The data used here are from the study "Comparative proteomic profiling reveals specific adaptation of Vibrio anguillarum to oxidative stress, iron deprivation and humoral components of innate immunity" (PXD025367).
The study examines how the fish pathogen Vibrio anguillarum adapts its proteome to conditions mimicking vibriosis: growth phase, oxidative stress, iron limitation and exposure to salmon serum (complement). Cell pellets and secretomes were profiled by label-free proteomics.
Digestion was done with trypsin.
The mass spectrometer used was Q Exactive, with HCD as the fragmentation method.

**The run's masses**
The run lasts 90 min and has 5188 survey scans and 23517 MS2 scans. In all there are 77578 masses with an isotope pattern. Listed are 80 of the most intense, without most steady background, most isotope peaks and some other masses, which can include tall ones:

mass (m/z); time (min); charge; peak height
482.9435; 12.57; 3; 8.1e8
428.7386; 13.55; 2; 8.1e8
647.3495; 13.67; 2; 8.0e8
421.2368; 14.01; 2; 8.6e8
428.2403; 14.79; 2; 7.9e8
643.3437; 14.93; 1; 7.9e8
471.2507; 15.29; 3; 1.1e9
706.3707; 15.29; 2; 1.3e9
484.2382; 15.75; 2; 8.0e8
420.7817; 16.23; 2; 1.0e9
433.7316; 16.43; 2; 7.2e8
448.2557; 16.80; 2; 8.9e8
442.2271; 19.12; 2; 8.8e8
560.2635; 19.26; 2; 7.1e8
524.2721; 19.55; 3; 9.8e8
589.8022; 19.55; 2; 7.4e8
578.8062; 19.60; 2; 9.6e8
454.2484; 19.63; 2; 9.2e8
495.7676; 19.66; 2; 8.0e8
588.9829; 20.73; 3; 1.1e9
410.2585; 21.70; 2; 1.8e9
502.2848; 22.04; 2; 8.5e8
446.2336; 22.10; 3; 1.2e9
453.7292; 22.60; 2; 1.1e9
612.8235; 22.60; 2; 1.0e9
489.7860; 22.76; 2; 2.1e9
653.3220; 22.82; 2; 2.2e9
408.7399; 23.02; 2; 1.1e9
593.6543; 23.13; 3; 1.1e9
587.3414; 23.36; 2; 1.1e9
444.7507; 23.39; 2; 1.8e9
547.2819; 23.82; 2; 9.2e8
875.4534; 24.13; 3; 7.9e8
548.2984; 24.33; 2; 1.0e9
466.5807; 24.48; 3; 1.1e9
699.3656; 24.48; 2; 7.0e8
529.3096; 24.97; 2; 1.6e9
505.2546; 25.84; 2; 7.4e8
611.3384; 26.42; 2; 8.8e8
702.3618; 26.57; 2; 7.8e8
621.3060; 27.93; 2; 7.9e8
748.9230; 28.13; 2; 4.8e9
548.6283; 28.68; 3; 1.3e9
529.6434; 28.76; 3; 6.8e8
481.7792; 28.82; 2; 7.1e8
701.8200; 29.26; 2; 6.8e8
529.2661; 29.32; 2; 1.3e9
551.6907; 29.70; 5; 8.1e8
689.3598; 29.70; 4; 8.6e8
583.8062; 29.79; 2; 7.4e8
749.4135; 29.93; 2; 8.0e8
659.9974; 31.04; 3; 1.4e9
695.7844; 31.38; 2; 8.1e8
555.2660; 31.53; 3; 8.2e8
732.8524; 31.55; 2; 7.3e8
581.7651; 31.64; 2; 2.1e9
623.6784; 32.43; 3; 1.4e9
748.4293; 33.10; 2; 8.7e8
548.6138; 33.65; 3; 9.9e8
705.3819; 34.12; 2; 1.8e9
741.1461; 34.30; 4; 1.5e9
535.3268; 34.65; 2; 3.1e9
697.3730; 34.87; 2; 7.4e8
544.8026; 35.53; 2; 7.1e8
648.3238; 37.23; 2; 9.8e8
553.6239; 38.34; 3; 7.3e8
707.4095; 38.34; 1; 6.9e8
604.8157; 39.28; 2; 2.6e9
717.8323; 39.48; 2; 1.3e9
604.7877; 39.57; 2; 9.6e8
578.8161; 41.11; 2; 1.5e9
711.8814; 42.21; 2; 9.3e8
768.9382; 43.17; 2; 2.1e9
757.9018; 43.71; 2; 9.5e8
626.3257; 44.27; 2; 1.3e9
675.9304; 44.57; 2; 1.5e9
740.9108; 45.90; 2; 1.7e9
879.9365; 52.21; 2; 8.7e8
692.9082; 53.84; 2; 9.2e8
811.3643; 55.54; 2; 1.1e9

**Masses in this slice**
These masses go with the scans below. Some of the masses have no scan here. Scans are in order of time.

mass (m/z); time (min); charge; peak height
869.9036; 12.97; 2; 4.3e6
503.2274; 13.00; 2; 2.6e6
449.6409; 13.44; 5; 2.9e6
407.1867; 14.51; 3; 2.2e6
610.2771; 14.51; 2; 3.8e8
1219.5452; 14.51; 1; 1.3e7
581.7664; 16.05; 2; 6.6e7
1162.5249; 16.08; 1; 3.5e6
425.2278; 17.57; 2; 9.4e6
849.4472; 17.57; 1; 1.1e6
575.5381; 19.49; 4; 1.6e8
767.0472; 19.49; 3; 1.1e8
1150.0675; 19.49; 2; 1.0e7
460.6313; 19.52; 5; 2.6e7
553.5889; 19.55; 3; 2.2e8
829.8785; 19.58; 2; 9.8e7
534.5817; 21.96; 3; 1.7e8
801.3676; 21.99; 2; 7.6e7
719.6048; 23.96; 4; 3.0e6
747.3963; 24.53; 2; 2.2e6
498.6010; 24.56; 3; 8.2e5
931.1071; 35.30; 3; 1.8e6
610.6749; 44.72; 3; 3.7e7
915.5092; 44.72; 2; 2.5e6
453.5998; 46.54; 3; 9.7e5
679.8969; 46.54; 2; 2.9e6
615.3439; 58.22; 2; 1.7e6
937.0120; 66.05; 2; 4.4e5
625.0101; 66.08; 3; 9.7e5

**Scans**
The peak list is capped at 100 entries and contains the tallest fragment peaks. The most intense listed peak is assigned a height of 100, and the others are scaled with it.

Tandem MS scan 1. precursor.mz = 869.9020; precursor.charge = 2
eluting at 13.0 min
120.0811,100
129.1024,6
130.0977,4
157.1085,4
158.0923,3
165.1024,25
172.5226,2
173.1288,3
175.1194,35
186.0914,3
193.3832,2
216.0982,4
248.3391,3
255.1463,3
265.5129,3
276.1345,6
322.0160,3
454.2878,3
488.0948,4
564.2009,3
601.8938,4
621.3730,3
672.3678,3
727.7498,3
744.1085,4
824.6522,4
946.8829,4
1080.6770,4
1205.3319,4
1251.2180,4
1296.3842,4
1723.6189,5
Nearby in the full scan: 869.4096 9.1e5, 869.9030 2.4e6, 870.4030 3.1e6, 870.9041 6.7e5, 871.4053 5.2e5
Fragment annotation: none
Match: no confident match

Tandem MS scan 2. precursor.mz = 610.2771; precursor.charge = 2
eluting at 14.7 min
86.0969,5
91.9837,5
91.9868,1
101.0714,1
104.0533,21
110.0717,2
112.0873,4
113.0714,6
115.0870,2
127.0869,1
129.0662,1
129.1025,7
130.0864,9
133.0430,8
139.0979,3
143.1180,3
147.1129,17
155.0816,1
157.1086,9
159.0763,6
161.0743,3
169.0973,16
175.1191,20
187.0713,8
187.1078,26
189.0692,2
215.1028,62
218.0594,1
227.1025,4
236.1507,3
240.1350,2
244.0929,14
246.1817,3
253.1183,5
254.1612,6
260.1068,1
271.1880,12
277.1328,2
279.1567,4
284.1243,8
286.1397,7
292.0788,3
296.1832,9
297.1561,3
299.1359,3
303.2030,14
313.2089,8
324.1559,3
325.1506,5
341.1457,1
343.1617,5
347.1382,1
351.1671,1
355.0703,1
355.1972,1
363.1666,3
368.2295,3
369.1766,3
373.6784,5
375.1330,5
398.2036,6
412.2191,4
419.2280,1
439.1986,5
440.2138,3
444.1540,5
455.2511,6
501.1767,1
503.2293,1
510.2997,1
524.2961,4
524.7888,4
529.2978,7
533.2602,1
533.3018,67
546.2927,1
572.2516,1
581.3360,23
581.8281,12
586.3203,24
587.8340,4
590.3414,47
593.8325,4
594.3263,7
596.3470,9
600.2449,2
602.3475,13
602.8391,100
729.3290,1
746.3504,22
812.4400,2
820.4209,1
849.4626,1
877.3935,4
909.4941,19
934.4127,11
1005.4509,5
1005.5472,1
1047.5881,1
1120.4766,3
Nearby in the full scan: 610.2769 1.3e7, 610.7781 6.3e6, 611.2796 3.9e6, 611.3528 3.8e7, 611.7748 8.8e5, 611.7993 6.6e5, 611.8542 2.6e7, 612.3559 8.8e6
Fragment annotation: 104.05 is imm M; 129.10 is y1-H2O; 130.09 is y1-NH3; 133.04 is imm C(cam); 147.11 is y1; 187.11 is a2; 215.10 is b2; 244.09 is internal DAG; 246.18 is y2; 260.11 is internal AGM; 284.12 is internal GPE; 286.14 is b3; 303.20 is y3; 325.15 is b4-H2O; 341.15 is internal GPEG; 343.16 is b4; 373.68 is y7++; 375.13 is internal DAGM; 439.20 is y8++; 444.15 is internal C(+57.02)GPE; 503.23 is y10++; 529.30 is y5; 586.32 is y6; 729.33 is y7-NH3; 746.35 is y7; 877.39 is y8; 934.41 is y9; 1005.45 is y10; 1120.48 is y11
Match: VDAGMC(+57.02)GPEGVK [firm, 99%]

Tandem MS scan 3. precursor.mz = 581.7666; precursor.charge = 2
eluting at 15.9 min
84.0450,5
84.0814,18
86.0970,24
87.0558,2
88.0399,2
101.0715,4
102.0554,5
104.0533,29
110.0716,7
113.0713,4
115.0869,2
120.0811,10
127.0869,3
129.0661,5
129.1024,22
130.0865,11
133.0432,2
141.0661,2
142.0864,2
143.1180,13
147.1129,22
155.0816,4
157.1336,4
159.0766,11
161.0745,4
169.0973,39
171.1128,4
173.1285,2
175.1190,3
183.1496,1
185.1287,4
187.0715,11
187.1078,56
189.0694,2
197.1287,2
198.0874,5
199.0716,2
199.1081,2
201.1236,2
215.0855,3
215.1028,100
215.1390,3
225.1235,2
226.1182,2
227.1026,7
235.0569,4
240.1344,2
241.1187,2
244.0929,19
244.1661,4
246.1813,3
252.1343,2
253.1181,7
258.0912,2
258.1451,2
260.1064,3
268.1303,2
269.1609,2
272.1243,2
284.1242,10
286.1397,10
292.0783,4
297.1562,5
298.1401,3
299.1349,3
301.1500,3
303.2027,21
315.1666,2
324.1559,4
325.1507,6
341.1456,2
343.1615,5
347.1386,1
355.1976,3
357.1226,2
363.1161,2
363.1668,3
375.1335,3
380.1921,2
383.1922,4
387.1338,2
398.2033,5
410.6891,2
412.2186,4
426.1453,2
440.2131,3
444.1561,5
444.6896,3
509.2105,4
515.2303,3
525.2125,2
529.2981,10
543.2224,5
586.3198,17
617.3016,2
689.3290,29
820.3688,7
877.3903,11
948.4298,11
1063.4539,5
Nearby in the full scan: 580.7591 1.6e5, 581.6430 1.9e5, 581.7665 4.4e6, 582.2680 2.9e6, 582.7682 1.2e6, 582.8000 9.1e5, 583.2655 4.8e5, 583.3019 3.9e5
Compared with scan 2, this peptide measures about 57.02 Da lighter. Recurring here: that scan's b2, b3, b4, y1, y2, y3, y5 and y6. Moved by the same mass, divided by the ion's charge: that scan's y7 to 689.33, y8 to 820.37, y8++ to 410.69, y9 to 877.39, y10 to 948.43.
Fragment annotation: 84.05 is imm E-H2O; 84.08 is imm K-NH3; 88.04 is imm D; 101.07 is internal AG-CO; 102.06 is imm E; 104.05 is imm M; 127.09 is internal GP-CO; 129.07 is internal AG; 129.10 is y1-H2O; 130.09 is y1-NH3; 147.11 is y1; 155.08 is internal GP; 159.08 is internal DA-CO; 161.07 is internal GM-CO; 187.07 is internal DA; 187.11 is a2; 189.07 is internal GM; 199.11 is internal PE-CO; 215.10 is b2; 227.10 is internal PE; 235.06 is internal MC; 244.09 is internal DAG; 246.18 is y2; 258.09 is internal CGP; 258.15 is a3; 260.11 is internal AGM; 268.13 is b3-H2O; 284.12 is internal GPE; 286.14 is b3; 292.08 is internal GMC; 303.20 is y3; 315.17 is a4; 325.15 is b4-H2O; 341.15 is internal GPEG; 343.16 is b4; 363.12 is internal AGMC; 375.13 is internal DAGM; 383.19 is internal PEGV; 387.13 is internal CGPE; 410.69 is y8++; 529.30 is y5; 586.32 is y6; 689.33 is y7; 820.37 is y8; 877.39 is y9; 948.43 is y10; 1063.45 is y11
Match: VDAGMCGPEGVK [firm, 99%]

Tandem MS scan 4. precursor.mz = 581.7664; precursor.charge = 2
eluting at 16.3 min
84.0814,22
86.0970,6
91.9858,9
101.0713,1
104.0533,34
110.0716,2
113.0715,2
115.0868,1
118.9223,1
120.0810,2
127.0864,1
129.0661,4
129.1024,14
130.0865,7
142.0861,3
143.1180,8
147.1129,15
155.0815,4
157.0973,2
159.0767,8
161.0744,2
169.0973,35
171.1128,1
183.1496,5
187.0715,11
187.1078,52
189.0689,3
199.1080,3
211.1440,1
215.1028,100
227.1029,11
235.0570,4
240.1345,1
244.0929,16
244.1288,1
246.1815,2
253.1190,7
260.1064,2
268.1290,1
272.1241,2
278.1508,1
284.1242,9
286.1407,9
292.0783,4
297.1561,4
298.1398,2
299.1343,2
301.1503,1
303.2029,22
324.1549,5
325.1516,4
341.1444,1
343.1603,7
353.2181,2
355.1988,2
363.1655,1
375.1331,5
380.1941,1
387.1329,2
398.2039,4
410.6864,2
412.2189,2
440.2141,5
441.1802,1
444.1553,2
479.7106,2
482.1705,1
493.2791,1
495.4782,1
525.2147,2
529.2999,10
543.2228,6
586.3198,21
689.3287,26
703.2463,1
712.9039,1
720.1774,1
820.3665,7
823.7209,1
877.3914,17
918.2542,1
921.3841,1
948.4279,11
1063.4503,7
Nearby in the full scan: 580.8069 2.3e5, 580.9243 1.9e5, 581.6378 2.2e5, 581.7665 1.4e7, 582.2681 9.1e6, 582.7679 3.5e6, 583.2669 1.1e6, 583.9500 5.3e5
The same precursor as scan 3 and at about the same time. The peaks in common include scan 3's y5, y6, y7, y8, y8++, y9, y10 and y11.
Fragment annotation: 84.08 is imm K-NH3; 101.07 is internal AG-CO; 104.05 is imm M; 127.09 is internal GP-CO; 129.07 is internal AG; 129.10 is y1-H2O; 130.09 is y1-NH3; 147.11 is y1; 155.08 is internal GP; 157.10 is internal GV; 159.08 is internal DA-CO; 161.07 is internal GM-CO; 187.07 is internal DA; 187.11 is a2; 189.07 is internal GM; 199.11 is internal PE-CO; 215.10 is b2; 227.10 is internal PE; 235.06 is internal MC; 244.09 is internal DAG; 246.18 is y2; 260.11 is internal AGM; 268.13 is b3-H2O; 284.12 is internal GPE; 286.14 is b3; 292.08 is internal GMC; 303.20 is y3; 325.15 is b4-H2O; 341.14 is internal GPEG; 343.16 is b4; 375.13 is internal DAGM; 387.13 is internal CGPE; 410.69 is y8++; 529.30 is y5; 586.32 is y6; 689.33 is y7; 820.37 is y8; 877.39 is y9; 948.43 is y10; 1063.45 is y11
Match: VDAGMCGPEGVK [firm, 99%]

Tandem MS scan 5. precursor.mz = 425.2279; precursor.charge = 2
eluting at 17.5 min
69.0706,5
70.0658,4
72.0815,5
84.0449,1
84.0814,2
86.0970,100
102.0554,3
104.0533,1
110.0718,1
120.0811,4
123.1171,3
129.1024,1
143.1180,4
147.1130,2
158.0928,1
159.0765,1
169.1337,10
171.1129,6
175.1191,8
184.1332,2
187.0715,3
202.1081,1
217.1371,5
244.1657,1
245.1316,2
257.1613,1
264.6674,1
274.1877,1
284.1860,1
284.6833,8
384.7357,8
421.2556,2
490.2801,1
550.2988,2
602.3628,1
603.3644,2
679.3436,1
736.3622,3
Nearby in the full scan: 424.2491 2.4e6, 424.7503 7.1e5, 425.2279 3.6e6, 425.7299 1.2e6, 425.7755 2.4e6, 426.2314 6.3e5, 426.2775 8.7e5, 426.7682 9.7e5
Fragment annotation: 72.08 is imm V; 84.04 is imm E-H2O; 86.10 is imm L/I; 102.06 is imm E; 120.08 is imm F; 143.12 is a2; 158.09 is y1-NH3; 159.08 is internal GE-CO; 171.11 is b2; 175.12 is y1; 187.07 is internal GE; 257.16 is y2-NH3; 274.19 is y2; 421.26 is y3; 550.30 is y4; 679.34 is y5; 736.36 is y6
Match: IGEEFVR [firm, 99%]

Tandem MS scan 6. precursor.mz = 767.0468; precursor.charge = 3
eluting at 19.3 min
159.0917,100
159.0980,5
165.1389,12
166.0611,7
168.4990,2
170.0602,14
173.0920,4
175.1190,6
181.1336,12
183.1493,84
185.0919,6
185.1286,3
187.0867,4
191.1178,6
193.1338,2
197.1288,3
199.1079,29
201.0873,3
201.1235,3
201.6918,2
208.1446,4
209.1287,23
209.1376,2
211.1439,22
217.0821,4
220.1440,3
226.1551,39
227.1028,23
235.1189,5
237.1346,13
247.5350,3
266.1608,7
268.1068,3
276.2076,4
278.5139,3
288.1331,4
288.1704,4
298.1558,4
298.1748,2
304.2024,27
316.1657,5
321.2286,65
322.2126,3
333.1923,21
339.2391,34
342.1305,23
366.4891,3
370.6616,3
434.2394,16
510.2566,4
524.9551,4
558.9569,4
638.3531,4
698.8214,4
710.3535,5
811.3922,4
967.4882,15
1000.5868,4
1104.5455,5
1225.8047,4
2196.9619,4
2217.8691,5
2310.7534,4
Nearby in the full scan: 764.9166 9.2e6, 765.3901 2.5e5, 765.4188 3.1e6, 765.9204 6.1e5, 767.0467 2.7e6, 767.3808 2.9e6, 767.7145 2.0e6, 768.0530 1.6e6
Fragment annotation: 159.09 is imm W; 173.09 is internal EA-CO; 183.15 is internal PL-CO; 199.11 is internal PE-CO; 201.09 is internal EA; 208.14 is b2-H2O; 209.13 is b2-NH3; 209.14 is internal VH-CO; 211.14 is internal PL; 217.08 is internal SE; 226.16 is b2; 227.10 is internal PE; 237.13 is internal VH; 266.16 is internal HK; 288.13 is internal TW; 316.17 is y2-NH3; 321.23 is b3-H2O; 322.21 is b3-NH3; 333.19 is y2; 339.24 is b3; 342.13 is internal PED; 434.24 is y3; 710.35 is y5; 1104.55 is y8
Match: KPLPEDSEAEVHKEFETWK [good, 90%]

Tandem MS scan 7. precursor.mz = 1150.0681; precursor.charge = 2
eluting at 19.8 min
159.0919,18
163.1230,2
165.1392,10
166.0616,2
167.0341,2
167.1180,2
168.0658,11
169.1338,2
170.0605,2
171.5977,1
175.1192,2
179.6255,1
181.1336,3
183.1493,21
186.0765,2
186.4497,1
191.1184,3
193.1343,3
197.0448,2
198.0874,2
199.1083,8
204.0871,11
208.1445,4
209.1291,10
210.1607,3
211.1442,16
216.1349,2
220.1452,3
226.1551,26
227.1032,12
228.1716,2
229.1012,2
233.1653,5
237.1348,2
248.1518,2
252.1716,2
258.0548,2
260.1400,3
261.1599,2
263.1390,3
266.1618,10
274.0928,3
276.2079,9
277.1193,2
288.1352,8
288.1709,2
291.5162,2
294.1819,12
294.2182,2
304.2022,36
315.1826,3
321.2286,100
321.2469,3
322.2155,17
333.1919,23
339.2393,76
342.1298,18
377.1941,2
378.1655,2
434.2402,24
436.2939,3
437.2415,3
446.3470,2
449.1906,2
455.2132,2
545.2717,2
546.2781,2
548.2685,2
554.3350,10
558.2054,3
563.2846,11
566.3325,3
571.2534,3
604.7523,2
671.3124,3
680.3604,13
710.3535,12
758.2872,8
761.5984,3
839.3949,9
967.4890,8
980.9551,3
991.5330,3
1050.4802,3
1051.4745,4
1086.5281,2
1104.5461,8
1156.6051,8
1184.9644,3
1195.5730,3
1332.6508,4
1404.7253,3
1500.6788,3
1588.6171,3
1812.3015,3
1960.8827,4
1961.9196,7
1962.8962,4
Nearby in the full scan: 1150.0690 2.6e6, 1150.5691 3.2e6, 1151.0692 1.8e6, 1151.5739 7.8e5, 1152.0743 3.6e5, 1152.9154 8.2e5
Same neutral mass as scan 6, in a different charge state and at about the same time. The peaks in common include scan 6's b2, b3, y2, y3, y5 and y8.
Fragment annotation: 159.09 is imm W; 183.15 is internal PL-CO; 199.11 is internal PE-CO; 208.14 is b2-H2O; 209.13 is b2-NH3; 211.14 is internal PL; 226.16 is b2; 227.10 is internal PE; 237.13 is internal VH; 260.14 is internal TW-CO; 266.16 is internal HK; 277.12 is internal EF; 288.14 is internal TW; 315.18 is y2-H2O; 321.23 is b3-H2O; 322.22 is b3-NH3; 333.19 is y2; 339.24 is b3; 342.13 is internal PED; 378.17 is internal FET; 434.24 is y3; 436.29 is b4; 437.24 is internal PLPE; 455.21 is internal LPED; 545.27 is y4-H2O; 558.21 is internal PEDSE; 563.28 is y4; 680.36 is b6; 710.35 is y5; 839.39 is y6; 967.49 is b9; 980.96 is y16++; 1086.53 is y8-H2O; 1104.55 is y8; 1195.57 is b11; 1332.65 is b12; 1960.88 is y16
Match: KPLPEDSEAEVHKEFETWK [firm, 99%]

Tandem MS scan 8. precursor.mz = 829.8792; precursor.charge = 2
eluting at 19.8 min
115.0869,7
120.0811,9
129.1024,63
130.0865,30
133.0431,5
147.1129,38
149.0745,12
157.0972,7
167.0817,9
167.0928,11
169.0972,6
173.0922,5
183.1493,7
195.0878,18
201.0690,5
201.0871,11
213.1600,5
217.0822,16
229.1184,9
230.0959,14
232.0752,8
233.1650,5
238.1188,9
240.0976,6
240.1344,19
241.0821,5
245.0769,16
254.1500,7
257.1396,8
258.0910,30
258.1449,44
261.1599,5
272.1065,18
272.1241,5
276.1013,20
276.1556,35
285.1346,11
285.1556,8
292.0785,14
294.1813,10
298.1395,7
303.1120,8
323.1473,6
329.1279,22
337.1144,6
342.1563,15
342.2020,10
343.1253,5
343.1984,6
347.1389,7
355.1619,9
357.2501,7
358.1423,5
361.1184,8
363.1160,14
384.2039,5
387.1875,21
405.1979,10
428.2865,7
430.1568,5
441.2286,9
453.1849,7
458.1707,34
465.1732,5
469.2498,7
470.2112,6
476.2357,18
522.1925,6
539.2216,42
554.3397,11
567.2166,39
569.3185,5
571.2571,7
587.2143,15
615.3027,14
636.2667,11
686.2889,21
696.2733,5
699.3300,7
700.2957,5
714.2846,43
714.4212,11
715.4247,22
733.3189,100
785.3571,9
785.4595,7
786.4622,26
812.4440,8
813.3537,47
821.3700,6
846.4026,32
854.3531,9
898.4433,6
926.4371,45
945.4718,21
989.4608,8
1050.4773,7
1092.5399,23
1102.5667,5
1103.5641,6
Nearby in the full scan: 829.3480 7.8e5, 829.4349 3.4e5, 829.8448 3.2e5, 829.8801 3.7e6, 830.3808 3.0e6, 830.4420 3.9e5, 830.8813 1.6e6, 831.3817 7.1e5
Fragment annotation: 120.08 is imm F; 129.10 is y1-H2O; 130.09 is y1-NH3; 133.04 is imm C(cam); 147.11 is y1; 167.09 is internal GH-CO; 173.09 is internal AE-CO; 195.09 is internal GH; 201.09 is internal AE; 213.16 is internal VL; 217.08 is a2; 230.10 is internal PC(+57.02)-CO; 232.08 is internal C(+57.02)A; 245.08 is b2; 257.14 is internal HF-CO; 258.09 is internal PC(+57.02); 258.14 is y2-H2O; 276.16 is y2; 285.13 is internal HF; 323.15 is internal QGH; 329.13 is internal PC(+57.02)A; 342.16 is internal GHF; 361.12 is internal C(+57.02)AE; 384.20 is internal HFV; 387.19 is y3-H2O; 405.20 is y3; 430.16 is b4; 458.17 is internal PC(+57.02)AE; 470.21 is internal QGHF; 476.24 is y4; 539.22 is a5; 567.22 is b5; 587.21 is internal PC(+57.02)AEE; 615.30 is y10++; 636.27 is y5; 686.29 is a6; 696.27 is b6-H2O; 699.33 is y12-NH3++; 714.28 is b6; 733.32 is y6; 785.36 is a7; 813.35 is b7; 821.37 is prec-NH3++; 846.40 is y7; 898.44 is a8; 926.44 is b8; 945.47 is y8; 1092.54 is y9
Match: DEQGHFVLPC(+57.02)AEEK [firm, 99%]

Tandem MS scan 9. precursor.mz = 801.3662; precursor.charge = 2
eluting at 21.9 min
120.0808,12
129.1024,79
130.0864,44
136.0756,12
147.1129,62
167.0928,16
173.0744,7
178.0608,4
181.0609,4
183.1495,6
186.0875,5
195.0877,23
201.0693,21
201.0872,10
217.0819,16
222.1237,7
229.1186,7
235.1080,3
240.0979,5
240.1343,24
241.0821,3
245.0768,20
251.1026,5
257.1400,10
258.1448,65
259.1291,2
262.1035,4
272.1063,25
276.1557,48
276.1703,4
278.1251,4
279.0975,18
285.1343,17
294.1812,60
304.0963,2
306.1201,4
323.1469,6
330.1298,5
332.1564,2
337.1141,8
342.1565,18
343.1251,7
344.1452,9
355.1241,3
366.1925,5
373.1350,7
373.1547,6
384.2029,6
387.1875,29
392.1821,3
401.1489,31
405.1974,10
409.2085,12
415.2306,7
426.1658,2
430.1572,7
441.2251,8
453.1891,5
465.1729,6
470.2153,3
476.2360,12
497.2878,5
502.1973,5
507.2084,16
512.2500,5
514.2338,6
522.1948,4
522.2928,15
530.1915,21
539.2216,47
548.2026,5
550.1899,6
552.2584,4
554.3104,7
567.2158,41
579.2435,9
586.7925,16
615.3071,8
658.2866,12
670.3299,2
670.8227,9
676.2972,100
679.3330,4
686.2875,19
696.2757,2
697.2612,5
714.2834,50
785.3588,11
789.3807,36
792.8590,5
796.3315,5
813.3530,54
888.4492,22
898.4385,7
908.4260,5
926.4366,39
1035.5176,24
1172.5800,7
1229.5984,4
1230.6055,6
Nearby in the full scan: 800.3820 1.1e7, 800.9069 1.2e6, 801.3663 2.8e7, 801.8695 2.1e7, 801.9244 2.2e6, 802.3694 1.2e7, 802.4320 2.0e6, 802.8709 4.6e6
Against scan 8, the neutral mass is about 57.03 Da lighter. Shared peaks include scan 8's b5, b6, b7, b8, y1, y2, y3 and y4. Moved by the same mass: scan 8's y5 to 579.24, y6 to 676.30, y7 to 789.38, y8 to 888.45, y9 to 1035.52.
Fragment annotation: 120.08 is imm F; 129.10 is y1-H2O; 130.09 is y1-NH3; 147.11 is y1; 167.09 is internal GH-CO; 173.07 is internal PC-CO; 186.09 is internal QG; 195.09 is internal GH; 201.07 is internal PC; 201.09 is internal AE; 217.08 is a2; 245.08 is b2; 257.14 is internal HF-CO; 258.14 is y2-H2O; 259.13 is y2-NH3; 272.11 is internal PCA; 276.16 is y2; 285.13 is internal HF; 304.10 is internal CAE; 323.15 is internal QGH; 330.13 is internal AEE; 342.16 is internal GHF; 355.12 is b3-H2O; 373.14 is b3; 384.20 is internal HFV; 387.19 is y3-H2O; 401.15 is internal PCAE; 405.20 is y3; 430.16 is b4; 441.23 is internal GHFV; 470.22 is internal QGHF; 476.24 is y4; 497.29 is internal HFVL; 512.25 is b9++; 530.19 is internal PCAEE; 539.22 is a5; 550.19 is b5-NH3; 567.22 is b5; 579.24 is y5; 586.79 is y10++; 615.31 is y11++; 658.29 is y6-H2O; 670.33 is y12-H2O++; 670.82 is y12-NH3++; 676.30 is y6; 679.33 is y12++; 686.29 is a6; 696.28 is b6-H2O; 697.26 is b6-NH3; 714.28 is b6; 785.36 is a7; 789.38 is y7; 792.86 is prec-NH3++; 796.33 is b7-NH3; 813.35 is b7; 888.45 is y8; 898.44 is a8; 908.43 is b8-H2O; 926.44 is b8; 1035.52 is y9; 1172.58 is y10; 1229.60 is y11; 1230.61 is y11 isotope
Match: DEQGHFVLPCAEEK [firm, 99%]

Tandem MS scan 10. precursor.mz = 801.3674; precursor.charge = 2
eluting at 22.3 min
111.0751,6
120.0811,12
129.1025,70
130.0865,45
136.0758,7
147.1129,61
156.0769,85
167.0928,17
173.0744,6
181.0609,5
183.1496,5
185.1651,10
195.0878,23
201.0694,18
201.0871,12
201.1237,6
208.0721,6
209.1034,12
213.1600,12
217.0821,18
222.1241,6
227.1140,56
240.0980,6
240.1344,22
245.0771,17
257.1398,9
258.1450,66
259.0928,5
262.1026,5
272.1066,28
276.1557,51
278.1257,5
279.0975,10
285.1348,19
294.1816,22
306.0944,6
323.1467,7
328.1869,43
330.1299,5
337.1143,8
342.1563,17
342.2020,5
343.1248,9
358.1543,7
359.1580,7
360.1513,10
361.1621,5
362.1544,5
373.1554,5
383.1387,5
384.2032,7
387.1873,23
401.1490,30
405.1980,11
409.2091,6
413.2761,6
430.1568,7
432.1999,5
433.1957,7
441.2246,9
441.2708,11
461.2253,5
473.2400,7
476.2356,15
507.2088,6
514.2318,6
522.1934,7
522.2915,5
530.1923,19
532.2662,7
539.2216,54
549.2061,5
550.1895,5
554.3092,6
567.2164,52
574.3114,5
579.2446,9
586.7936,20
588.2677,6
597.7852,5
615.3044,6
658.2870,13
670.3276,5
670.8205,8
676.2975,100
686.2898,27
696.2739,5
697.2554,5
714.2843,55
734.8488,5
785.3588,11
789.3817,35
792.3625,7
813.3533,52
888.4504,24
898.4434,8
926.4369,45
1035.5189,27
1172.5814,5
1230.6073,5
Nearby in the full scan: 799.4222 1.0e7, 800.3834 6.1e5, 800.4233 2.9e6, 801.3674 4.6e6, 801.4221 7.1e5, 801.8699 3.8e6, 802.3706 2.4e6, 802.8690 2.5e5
The same precursor as scan 9 and at about the same time. Recurring here: scan 9's y5, y6, y7, y8, y9, y10, y10++ and y11++.
Fragment annotation: 120.08 is imm F; 129.10 is y1-H2O; 130.09 is y1-NH3; 147.11 is y1; 167.09 is internal GH-CO; 173.07 is internal PC-CO; 185.17 is internal VL-CO; 195.09 is internal GH; 201.07 is internal PC; 201.09 is internal AE; 213.16 is internal VL; 217.08 is a2; 245.08 is b2; 257.14 is internal HF-CO; 258.15 is y2-H2O; 259.09 is internal EE; 272.11 is internal PCA; 276.16 is y2; 285.13 is internal HF; 323.15 is internal QGH; 330.13 is internal AEE; 342.16 is internal GHF; 384.20 is internal HFV; 387.19 is y3-H2O; 401.15 is internal PCAE; 405.20 is y3; 430.16 is b4; 441.22 is internal GHFV; 476.24 is y4; 530.19 is internal PCAEE; 539.22 is a5; 549.21 is b5-H2O; 550.19 is b5-NH3; 567.22 is b5; 579.24 is y5; 586.79 is y10++; 615.30 is y11++; 658.29 is y6-H2O; 670.33 is y12-H2O++; 670.82 is y12-NH3++; 676.30 is y6; 686.29 is a6; 696.27 is b6-H2O; 697.26 is b6-NH3; 714.28 is b6; 734.85 is y13-H2O++; 785.36 is a7; 789.38 is y7; 792.36 is prec-H2O++; 813.35 is b7; 888.45 is y8; 898.44 is a8; 926.44 is b8; 1035.52 is y9; 1172.58 is y10
Match: DEQGHFVLPCAEEK [firm, 99%]

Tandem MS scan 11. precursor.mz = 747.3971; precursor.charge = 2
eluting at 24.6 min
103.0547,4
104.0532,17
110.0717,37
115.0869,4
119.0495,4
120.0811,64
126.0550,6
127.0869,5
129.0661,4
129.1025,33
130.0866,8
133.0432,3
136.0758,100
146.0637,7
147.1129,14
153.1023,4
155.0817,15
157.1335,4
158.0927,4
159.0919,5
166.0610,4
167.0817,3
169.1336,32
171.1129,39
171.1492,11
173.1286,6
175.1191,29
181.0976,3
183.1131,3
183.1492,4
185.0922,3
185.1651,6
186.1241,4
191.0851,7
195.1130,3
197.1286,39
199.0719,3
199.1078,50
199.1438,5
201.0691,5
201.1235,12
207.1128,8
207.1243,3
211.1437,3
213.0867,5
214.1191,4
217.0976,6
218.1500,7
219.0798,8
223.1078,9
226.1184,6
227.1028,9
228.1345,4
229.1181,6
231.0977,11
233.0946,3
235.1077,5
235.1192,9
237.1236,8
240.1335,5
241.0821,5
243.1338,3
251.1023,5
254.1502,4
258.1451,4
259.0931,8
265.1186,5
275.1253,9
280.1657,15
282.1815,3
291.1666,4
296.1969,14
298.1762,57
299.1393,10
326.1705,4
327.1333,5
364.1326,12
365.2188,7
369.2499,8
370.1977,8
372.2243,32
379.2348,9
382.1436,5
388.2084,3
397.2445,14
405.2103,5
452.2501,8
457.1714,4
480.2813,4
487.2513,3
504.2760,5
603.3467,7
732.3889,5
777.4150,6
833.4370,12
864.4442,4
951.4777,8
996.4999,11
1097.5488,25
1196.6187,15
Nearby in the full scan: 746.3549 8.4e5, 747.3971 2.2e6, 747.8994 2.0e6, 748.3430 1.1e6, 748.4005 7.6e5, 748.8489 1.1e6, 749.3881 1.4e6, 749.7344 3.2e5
Fragment annotation: 136.08 is imm Y; 158.09 is y1-NH3; 171.11 is a2; 175.12 is y1; 181.10 is b2-H2O; 199.11 is b2; 280.17 is b3-H2O; 296.20 is internal PVV; 298.18 is b3; 369.25 is a4; 379.23 is b4-H2O; 397.24 is b4; 405.21 is y3; 480.28 is b5-H2O; 487.25 is y4-NH3; 504.28 is y4; 603.35 is y5; 732.39 is y6; 833.44 is y7; 996.50 is y8; 1097.55 is y9; 1196.62 is y10
Match: TPVVTYTEVVTER [firm, 99%]
Likely also present: MSYYSSPEVSFAK (2+), giving 147.11 is y1; 218.15 is y2; 219.08 is b2; 365.22 is y3; 382.14 is b3; 452.25 is y4; 777.42 is y7; 864.44 is y8; 951.48 is y9

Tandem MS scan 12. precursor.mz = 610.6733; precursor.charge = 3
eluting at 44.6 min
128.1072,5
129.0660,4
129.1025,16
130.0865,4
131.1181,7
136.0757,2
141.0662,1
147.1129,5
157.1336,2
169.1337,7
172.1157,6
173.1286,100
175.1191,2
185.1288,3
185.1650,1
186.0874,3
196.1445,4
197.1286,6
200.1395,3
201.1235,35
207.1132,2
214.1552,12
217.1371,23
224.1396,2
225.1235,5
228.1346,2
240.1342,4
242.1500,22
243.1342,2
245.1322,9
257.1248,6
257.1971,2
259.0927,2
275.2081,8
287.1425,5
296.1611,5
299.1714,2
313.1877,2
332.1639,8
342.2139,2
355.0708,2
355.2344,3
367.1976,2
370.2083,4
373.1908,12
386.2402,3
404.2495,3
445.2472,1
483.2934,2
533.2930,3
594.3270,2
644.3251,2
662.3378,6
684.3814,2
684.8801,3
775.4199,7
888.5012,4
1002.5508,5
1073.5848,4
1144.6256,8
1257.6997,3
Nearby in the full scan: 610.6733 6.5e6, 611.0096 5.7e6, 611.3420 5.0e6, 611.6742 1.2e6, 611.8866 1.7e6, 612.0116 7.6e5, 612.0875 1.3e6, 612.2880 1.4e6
Fragment annotation: 129.10 is y1-H2O; 130.09 is y1-NH3; 147.11 is y1; 157.13 is internal IA-CO; 173.13 is a2; 185.13 is internal IA; 186.09 is internal AN; 200.14 is internal NL-CO; 201.12 is b2; 214.16 is internal LQ-CO; 217.14 is internal LM-CO; 225.12 is internal IE-H2O; 228.13 is internal NL; 242.15 is internal LQ; 243.13 is internal IE; 245.13 is internal LM; 257.12 is internal AAN; 257.20 is y2-H2O; 259.09 is internal EE; 275.21 is y2; 299.17 is internal ANL; 313.19 is internal QIA; 332.16 is b3; 355.23 is internal LQI; 370.21 is internal IAAN; 373.19 is internal MLQ; 386.24 is y3-H2O; 404.25 is y3; 445.25 is b4; 533.29 is y4; 644.33 is y5-H2O; 662.34 is y5; 684.38 is y12-H2O++; 684.88 is y12-NH3++; 775.42 is y6; 888.50 is y7; 1002.55 is y8; 1073.58 is y9; 1144.63 is y10; 1257.70 is y11
Match: SLMLQIAANLIEEEKK [firm, 99%]

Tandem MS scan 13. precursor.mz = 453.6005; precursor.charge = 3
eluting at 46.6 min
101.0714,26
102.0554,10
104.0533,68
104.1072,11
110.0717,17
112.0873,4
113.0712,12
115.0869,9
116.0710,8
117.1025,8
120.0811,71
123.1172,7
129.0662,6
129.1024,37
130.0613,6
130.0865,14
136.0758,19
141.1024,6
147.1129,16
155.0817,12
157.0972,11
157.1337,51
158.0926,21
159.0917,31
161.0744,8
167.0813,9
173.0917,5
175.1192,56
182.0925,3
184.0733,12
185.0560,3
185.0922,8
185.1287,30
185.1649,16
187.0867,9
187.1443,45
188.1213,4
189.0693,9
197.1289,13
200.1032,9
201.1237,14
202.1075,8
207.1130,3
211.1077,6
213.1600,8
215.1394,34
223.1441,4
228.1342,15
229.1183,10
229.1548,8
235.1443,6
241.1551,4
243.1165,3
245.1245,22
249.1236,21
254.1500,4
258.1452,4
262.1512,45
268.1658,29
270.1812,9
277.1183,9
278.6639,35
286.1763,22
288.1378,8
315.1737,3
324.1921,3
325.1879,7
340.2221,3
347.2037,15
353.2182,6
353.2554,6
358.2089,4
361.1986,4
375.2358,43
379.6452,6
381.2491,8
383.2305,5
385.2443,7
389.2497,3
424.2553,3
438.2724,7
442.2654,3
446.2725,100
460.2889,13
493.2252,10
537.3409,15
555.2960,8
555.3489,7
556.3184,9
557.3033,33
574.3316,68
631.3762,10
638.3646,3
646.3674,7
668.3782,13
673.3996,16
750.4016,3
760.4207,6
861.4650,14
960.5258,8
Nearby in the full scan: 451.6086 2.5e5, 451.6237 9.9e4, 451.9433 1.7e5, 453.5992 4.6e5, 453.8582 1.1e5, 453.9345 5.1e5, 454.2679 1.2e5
Fragment annotation: 101.07 is imm Q; 104.05 is imm M; 112.09 is imm R-NH3; 129.10 is internal VG-CO; 155.08 is internal AT-H2O; 157.10 is internal VG; 157.13 is a2; 158.09 is y1-NH3; 161.07 is internal GM-CO; 173.09 is internal AT; 175.12 is y1; 185.13 is b2; 185.16 is internal LV-CO; 187.14 is internal TL-CO; 188.12 is y3++; 189.07 is internal GM; 197.13 is internal TL-H2O; 200.10 is internal QA; 201.12 is internal LS; 213.16 is internal LV; 215.14 is internal TL; 228.13 is internal VQ; 245.12 is y2-NH3; 262.15 is y2; 268.17 is b3-H2O; 270.18 is internal LVG; 278.66 is y5-H2O++; 286.18 is b3; 288.14 is internal VGM; 358.21 is y3-NH3; 375.24 is y3; 381.25 is b4-H2O; 385.24 is internal ATLV; 446.27 is y4; 537.34 is b6-H2O; 555.35 is b6; 556.32 is y5-H2O; 557.30 is y5-NH3; 574.33 is y5; 668.38 is b7-H2O; 673.40 is y6; 861.47 is y8; 960.53 is y9
Match: LATLVGMVQALSR [firm, 99%]

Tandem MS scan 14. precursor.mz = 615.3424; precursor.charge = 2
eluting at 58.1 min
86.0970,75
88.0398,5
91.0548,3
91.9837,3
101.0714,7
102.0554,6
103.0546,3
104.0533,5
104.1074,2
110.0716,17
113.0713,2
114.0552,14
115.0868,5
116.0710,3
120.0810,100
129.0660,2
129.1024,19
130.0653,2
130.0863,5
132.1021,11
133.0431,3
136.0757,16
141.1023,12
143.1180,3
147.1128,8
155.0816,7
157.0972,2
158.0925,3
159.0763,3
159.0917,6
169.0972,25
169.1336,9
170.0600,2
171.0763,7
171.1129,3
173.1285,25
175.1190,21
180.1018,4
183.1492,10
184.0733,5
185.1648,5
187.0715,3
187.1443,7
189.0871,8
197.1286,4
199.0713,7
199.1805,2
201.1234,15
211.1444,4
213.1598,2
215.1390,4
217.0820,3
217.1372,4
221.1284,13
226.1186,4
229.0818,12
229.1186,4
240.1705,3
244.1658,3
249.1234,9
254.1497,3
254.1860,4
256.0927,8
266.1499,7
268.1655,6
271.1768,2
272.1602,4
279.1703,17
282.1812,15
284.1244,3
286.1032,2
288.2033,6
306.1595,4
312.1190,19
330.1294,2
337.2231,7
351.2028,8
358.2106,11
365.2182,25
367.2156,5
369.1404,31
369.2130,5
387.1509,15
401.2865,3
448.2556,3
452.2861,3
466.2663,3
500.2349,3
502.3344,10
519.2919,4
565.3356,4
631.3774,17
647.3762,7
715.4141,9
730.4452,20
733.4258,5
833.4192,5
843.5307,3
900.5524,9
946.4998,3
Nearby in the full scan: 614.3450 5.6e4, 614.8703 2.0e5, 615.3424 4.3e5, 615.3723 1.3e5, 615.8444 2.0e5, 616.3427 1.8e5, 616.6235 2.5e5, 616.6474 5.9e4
Fragment annotation: 86.10 is imm L/I; 88.04 is imm D; 102.06 is imm E; 114.06 is b1; 158.09 is y1-NH3; 175.12 is y1; 229.08 is b2; 254.15 is internal TGL-H2O; 271.18 is y2-NH3; 272.16 is internal TGL; 288.20 is y2; 312.12 is b3-H2O; 330.13 is b3; 369.14 is b4-H2O; 387.15 is b4; 401.29 is y3; 500.23 is b5; 502.33 is y4; 631.38 is y5; 730.45 is y6; 843.53 is y7; 900.55 is y8
Match: (+42.01)-ADTGLVETLLR [firm, 99%]

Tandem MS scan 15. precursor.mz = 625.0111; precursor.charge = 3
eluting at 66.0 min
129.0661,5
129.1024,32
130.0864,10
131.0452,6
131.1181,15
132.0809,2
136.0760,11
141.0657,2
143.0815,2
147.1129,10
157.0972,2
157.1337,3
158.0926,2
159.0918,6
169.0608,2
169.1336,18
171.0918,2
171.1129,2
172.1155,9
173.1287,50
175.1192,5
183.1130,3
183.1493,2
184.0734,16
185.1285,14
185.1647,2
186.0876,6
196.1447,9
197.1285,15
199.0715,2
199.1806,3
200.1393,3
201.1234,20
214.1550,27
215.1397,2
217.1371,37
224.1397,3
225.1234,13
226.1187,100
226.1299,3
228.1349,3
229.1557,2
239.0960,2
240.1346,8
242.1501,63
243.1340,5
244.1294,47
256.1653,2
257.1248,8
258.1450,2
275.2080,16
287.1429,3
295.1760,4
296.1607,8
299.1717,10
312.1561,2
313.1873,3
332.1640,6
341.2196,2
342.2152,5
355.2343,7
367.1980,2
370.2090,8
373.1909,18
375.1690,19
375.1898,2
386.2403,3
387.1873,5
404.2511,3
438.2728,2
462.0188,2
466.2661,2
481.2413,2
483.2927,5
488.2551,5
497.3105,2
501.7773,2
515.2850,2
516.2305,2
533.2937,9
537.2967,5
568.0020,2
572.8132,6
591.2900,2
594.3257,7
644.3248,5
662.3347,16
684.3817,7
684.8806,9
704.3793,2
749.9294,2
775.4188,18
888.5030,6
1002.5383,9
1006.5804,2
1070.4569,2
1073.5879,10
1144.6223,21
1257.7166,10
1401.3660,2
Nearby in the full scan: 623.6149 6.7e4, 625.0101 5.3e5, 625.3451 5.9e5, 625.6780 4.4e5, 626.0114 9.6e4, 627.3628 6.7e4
Relative to scan 12, the neutral mass is about 43.01 Da heavier. Recurring here: that scan's y4, y5, y6, y7, y8, y9, y10 and y11. Moved by the same mass: scan 12's b2 to 244.13, b3 to 375.17, b4 to 488.26.
Fragment annotation: 129.10 is y1-H2O; 130.09 is y1-NH3; 131.05 is b1; 147.11 is y1; 226.12 is b2-H2O; 244.13 is b2; 256.17 is internal IAA; 257.12 is internal AAN; 258.15 is y4-H2O++; 275.21 is y2; 299.17 is internal ANL; 313.19 is internal QIA; 341.22 is internal NLI; 355.23 is internal LQI; 370.21 is internal IAAN; 373.19 is internal MLQ; 375.17 is b3; 386.24 is y3-H2O; 387.19 is internal EEK; 404.25 is y3; 488.26 is b4; 501.78 is y8++; 515.29 is y4-H2O; 516.23 is internal EEEK; 533.29 is y4; 537.30 is y9++; 572.81 is y10++; 644.32 is y5-H2O; 662.33 is y5; 684.38 is y12-H2O++; 684.88 is y12-NH3++; 749.93 is y13++; 775.42 is y6; 888.50 is y7; 1002.54 is y8; 1073.59 is y9; 1144.62 is y10; 1257.72 is y11
Match: (+43.01)-SLMLQIAANLIEEEKK [good, 90%]

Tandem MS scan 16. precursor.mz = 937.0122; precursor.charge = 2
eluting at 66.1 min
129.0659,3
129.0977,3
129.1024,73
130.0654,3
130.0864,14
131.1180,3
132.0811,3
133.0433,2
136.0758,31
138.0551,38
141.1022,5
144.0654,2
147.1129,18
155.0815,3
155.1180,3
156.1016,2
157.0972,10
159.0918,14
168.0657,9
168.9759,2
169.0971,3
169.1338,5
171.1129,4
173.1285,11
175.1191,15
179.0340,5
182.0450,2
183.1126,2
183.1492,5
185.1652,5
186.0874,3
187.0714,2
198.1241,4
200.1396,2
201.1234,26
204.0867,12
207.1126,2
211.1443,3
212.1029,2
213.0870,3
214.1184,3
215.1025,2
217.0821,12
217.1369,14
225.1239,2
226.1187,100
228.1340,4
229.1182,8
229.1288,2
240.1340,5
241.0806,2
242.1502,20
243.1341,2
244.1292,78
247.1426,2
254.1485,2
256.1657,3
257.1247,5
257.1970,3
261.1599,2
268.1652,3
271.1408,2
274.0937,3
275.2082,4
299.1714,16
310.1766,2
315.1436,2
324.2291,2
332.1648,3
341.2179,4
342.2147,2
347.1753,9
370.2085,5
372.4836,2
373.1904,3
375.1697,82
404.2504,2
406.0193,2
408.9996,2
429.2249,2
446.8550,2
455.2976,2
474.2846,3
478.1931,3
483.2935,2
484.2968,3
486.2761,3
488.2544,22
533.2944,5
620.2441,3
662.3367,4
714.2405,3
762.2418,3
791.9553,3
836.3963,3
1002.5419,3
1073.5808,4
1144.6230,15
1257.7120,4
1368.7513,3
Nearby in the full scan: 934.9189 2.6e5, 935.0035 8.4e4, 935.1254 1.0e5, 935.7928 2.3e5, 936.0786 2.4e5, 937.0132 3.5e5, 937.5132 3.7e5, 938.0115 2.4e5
The same neutral mass as scan 15, at another charge and at about the same time. Recurring here: scan 15's y2, y3, y4, y5, y8, y9, y10 and y11.
Fragment annotation: 129.10 is y1-H2O; 130.09 is y1-NH3; 147.11 is y1; 186.09 is internal AN; 200.14 is internal NL-CO; 225.12 is internal IE-H2O; 226.12 is b2-H2O; 228.13 is internal NL; 242.15 is internal LQ; 243.13 is internal IE; 244.13 is b2; 256.17 is internal IAA; 257.12 is internal AAN; 257.20 is y2-H2O; 275.21 is y2; 299.17 is internal ANL; 341.22 is internal NLI; 347.18 is a3; 370.21 is internal IAAN; 373.19 is internal MLQ; 375.17 is b3; 404.25 is y3; 486.28 is internal LMLQ; 488.25 is b4; 533.29 is y4; 662.34 is y5; 1002.54 is y8; 1073.58 is y9; 1144.62 is y10; 1257.71 is y11
Match: (+43.01)-SLMLQIAANLIEEEKK [good, 90%]

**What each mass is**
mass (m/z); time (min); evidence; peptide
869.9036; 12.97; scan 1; unknown
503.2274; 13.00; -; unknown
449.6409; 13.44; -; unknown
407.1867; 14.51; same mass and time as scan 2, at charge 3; VDAGMC(+57.02)GPEGVK
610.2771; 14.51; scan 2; VDAGMC(+57.02)GPEGVK
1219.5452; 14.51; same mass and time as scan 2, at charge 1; VDAGMC(+57.02)GPEGVK
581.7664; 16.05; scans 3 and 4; VDAGMCGPEGVK
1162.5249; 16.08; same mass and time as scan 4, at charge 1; VDAGMCGPEGVK
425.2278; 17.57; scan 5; IGEEFVR
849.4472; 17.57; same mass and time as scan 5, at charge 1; IGEEFVR
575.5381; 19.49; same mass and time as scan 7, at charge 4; KPLPEDSEAEVHKEFETWK
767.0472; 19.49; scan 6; KPLPEDSEAEVHKEFETWK
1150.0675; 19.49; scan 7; KPLPEDSEAEVHKEFETWK
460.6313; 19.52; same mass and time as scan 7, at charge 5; KPLPEDSEAEVHKEFETWK
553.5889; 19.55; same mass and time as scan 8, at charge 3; DEQGHFVLPC(+57.02)AEEK
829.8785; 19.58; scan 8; DEQGHFVLPC(+57.02)AEEK
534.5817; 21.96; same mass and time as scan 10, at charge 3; DEQGHFVLPCAEEK
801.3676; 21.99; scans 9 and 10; DEQGHFVLPCAEEK
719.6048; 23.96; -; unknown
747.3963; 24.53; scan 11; TPVVTYTEVVTER
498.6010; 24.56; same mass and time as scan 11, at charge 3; TPVVTYTEVVTER
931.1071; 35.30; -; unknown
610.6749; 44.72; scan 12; SLMLQIAANLIEEEKK
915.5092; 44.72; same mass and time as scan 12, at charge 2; SLMLQIAANLIEEEKK
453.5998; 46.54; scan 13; LATLVGMVQALSR
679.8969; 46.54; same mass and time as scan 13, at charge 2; LATLVGMVQALSR
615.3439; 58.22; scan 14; (+42.01)-ADTGLVETLLR
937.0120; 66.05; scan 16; (+43.01)-SLMLQIAANLIEEEKK
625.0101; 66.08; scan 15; (+43.01)-SLMLQIAANLIEEEKK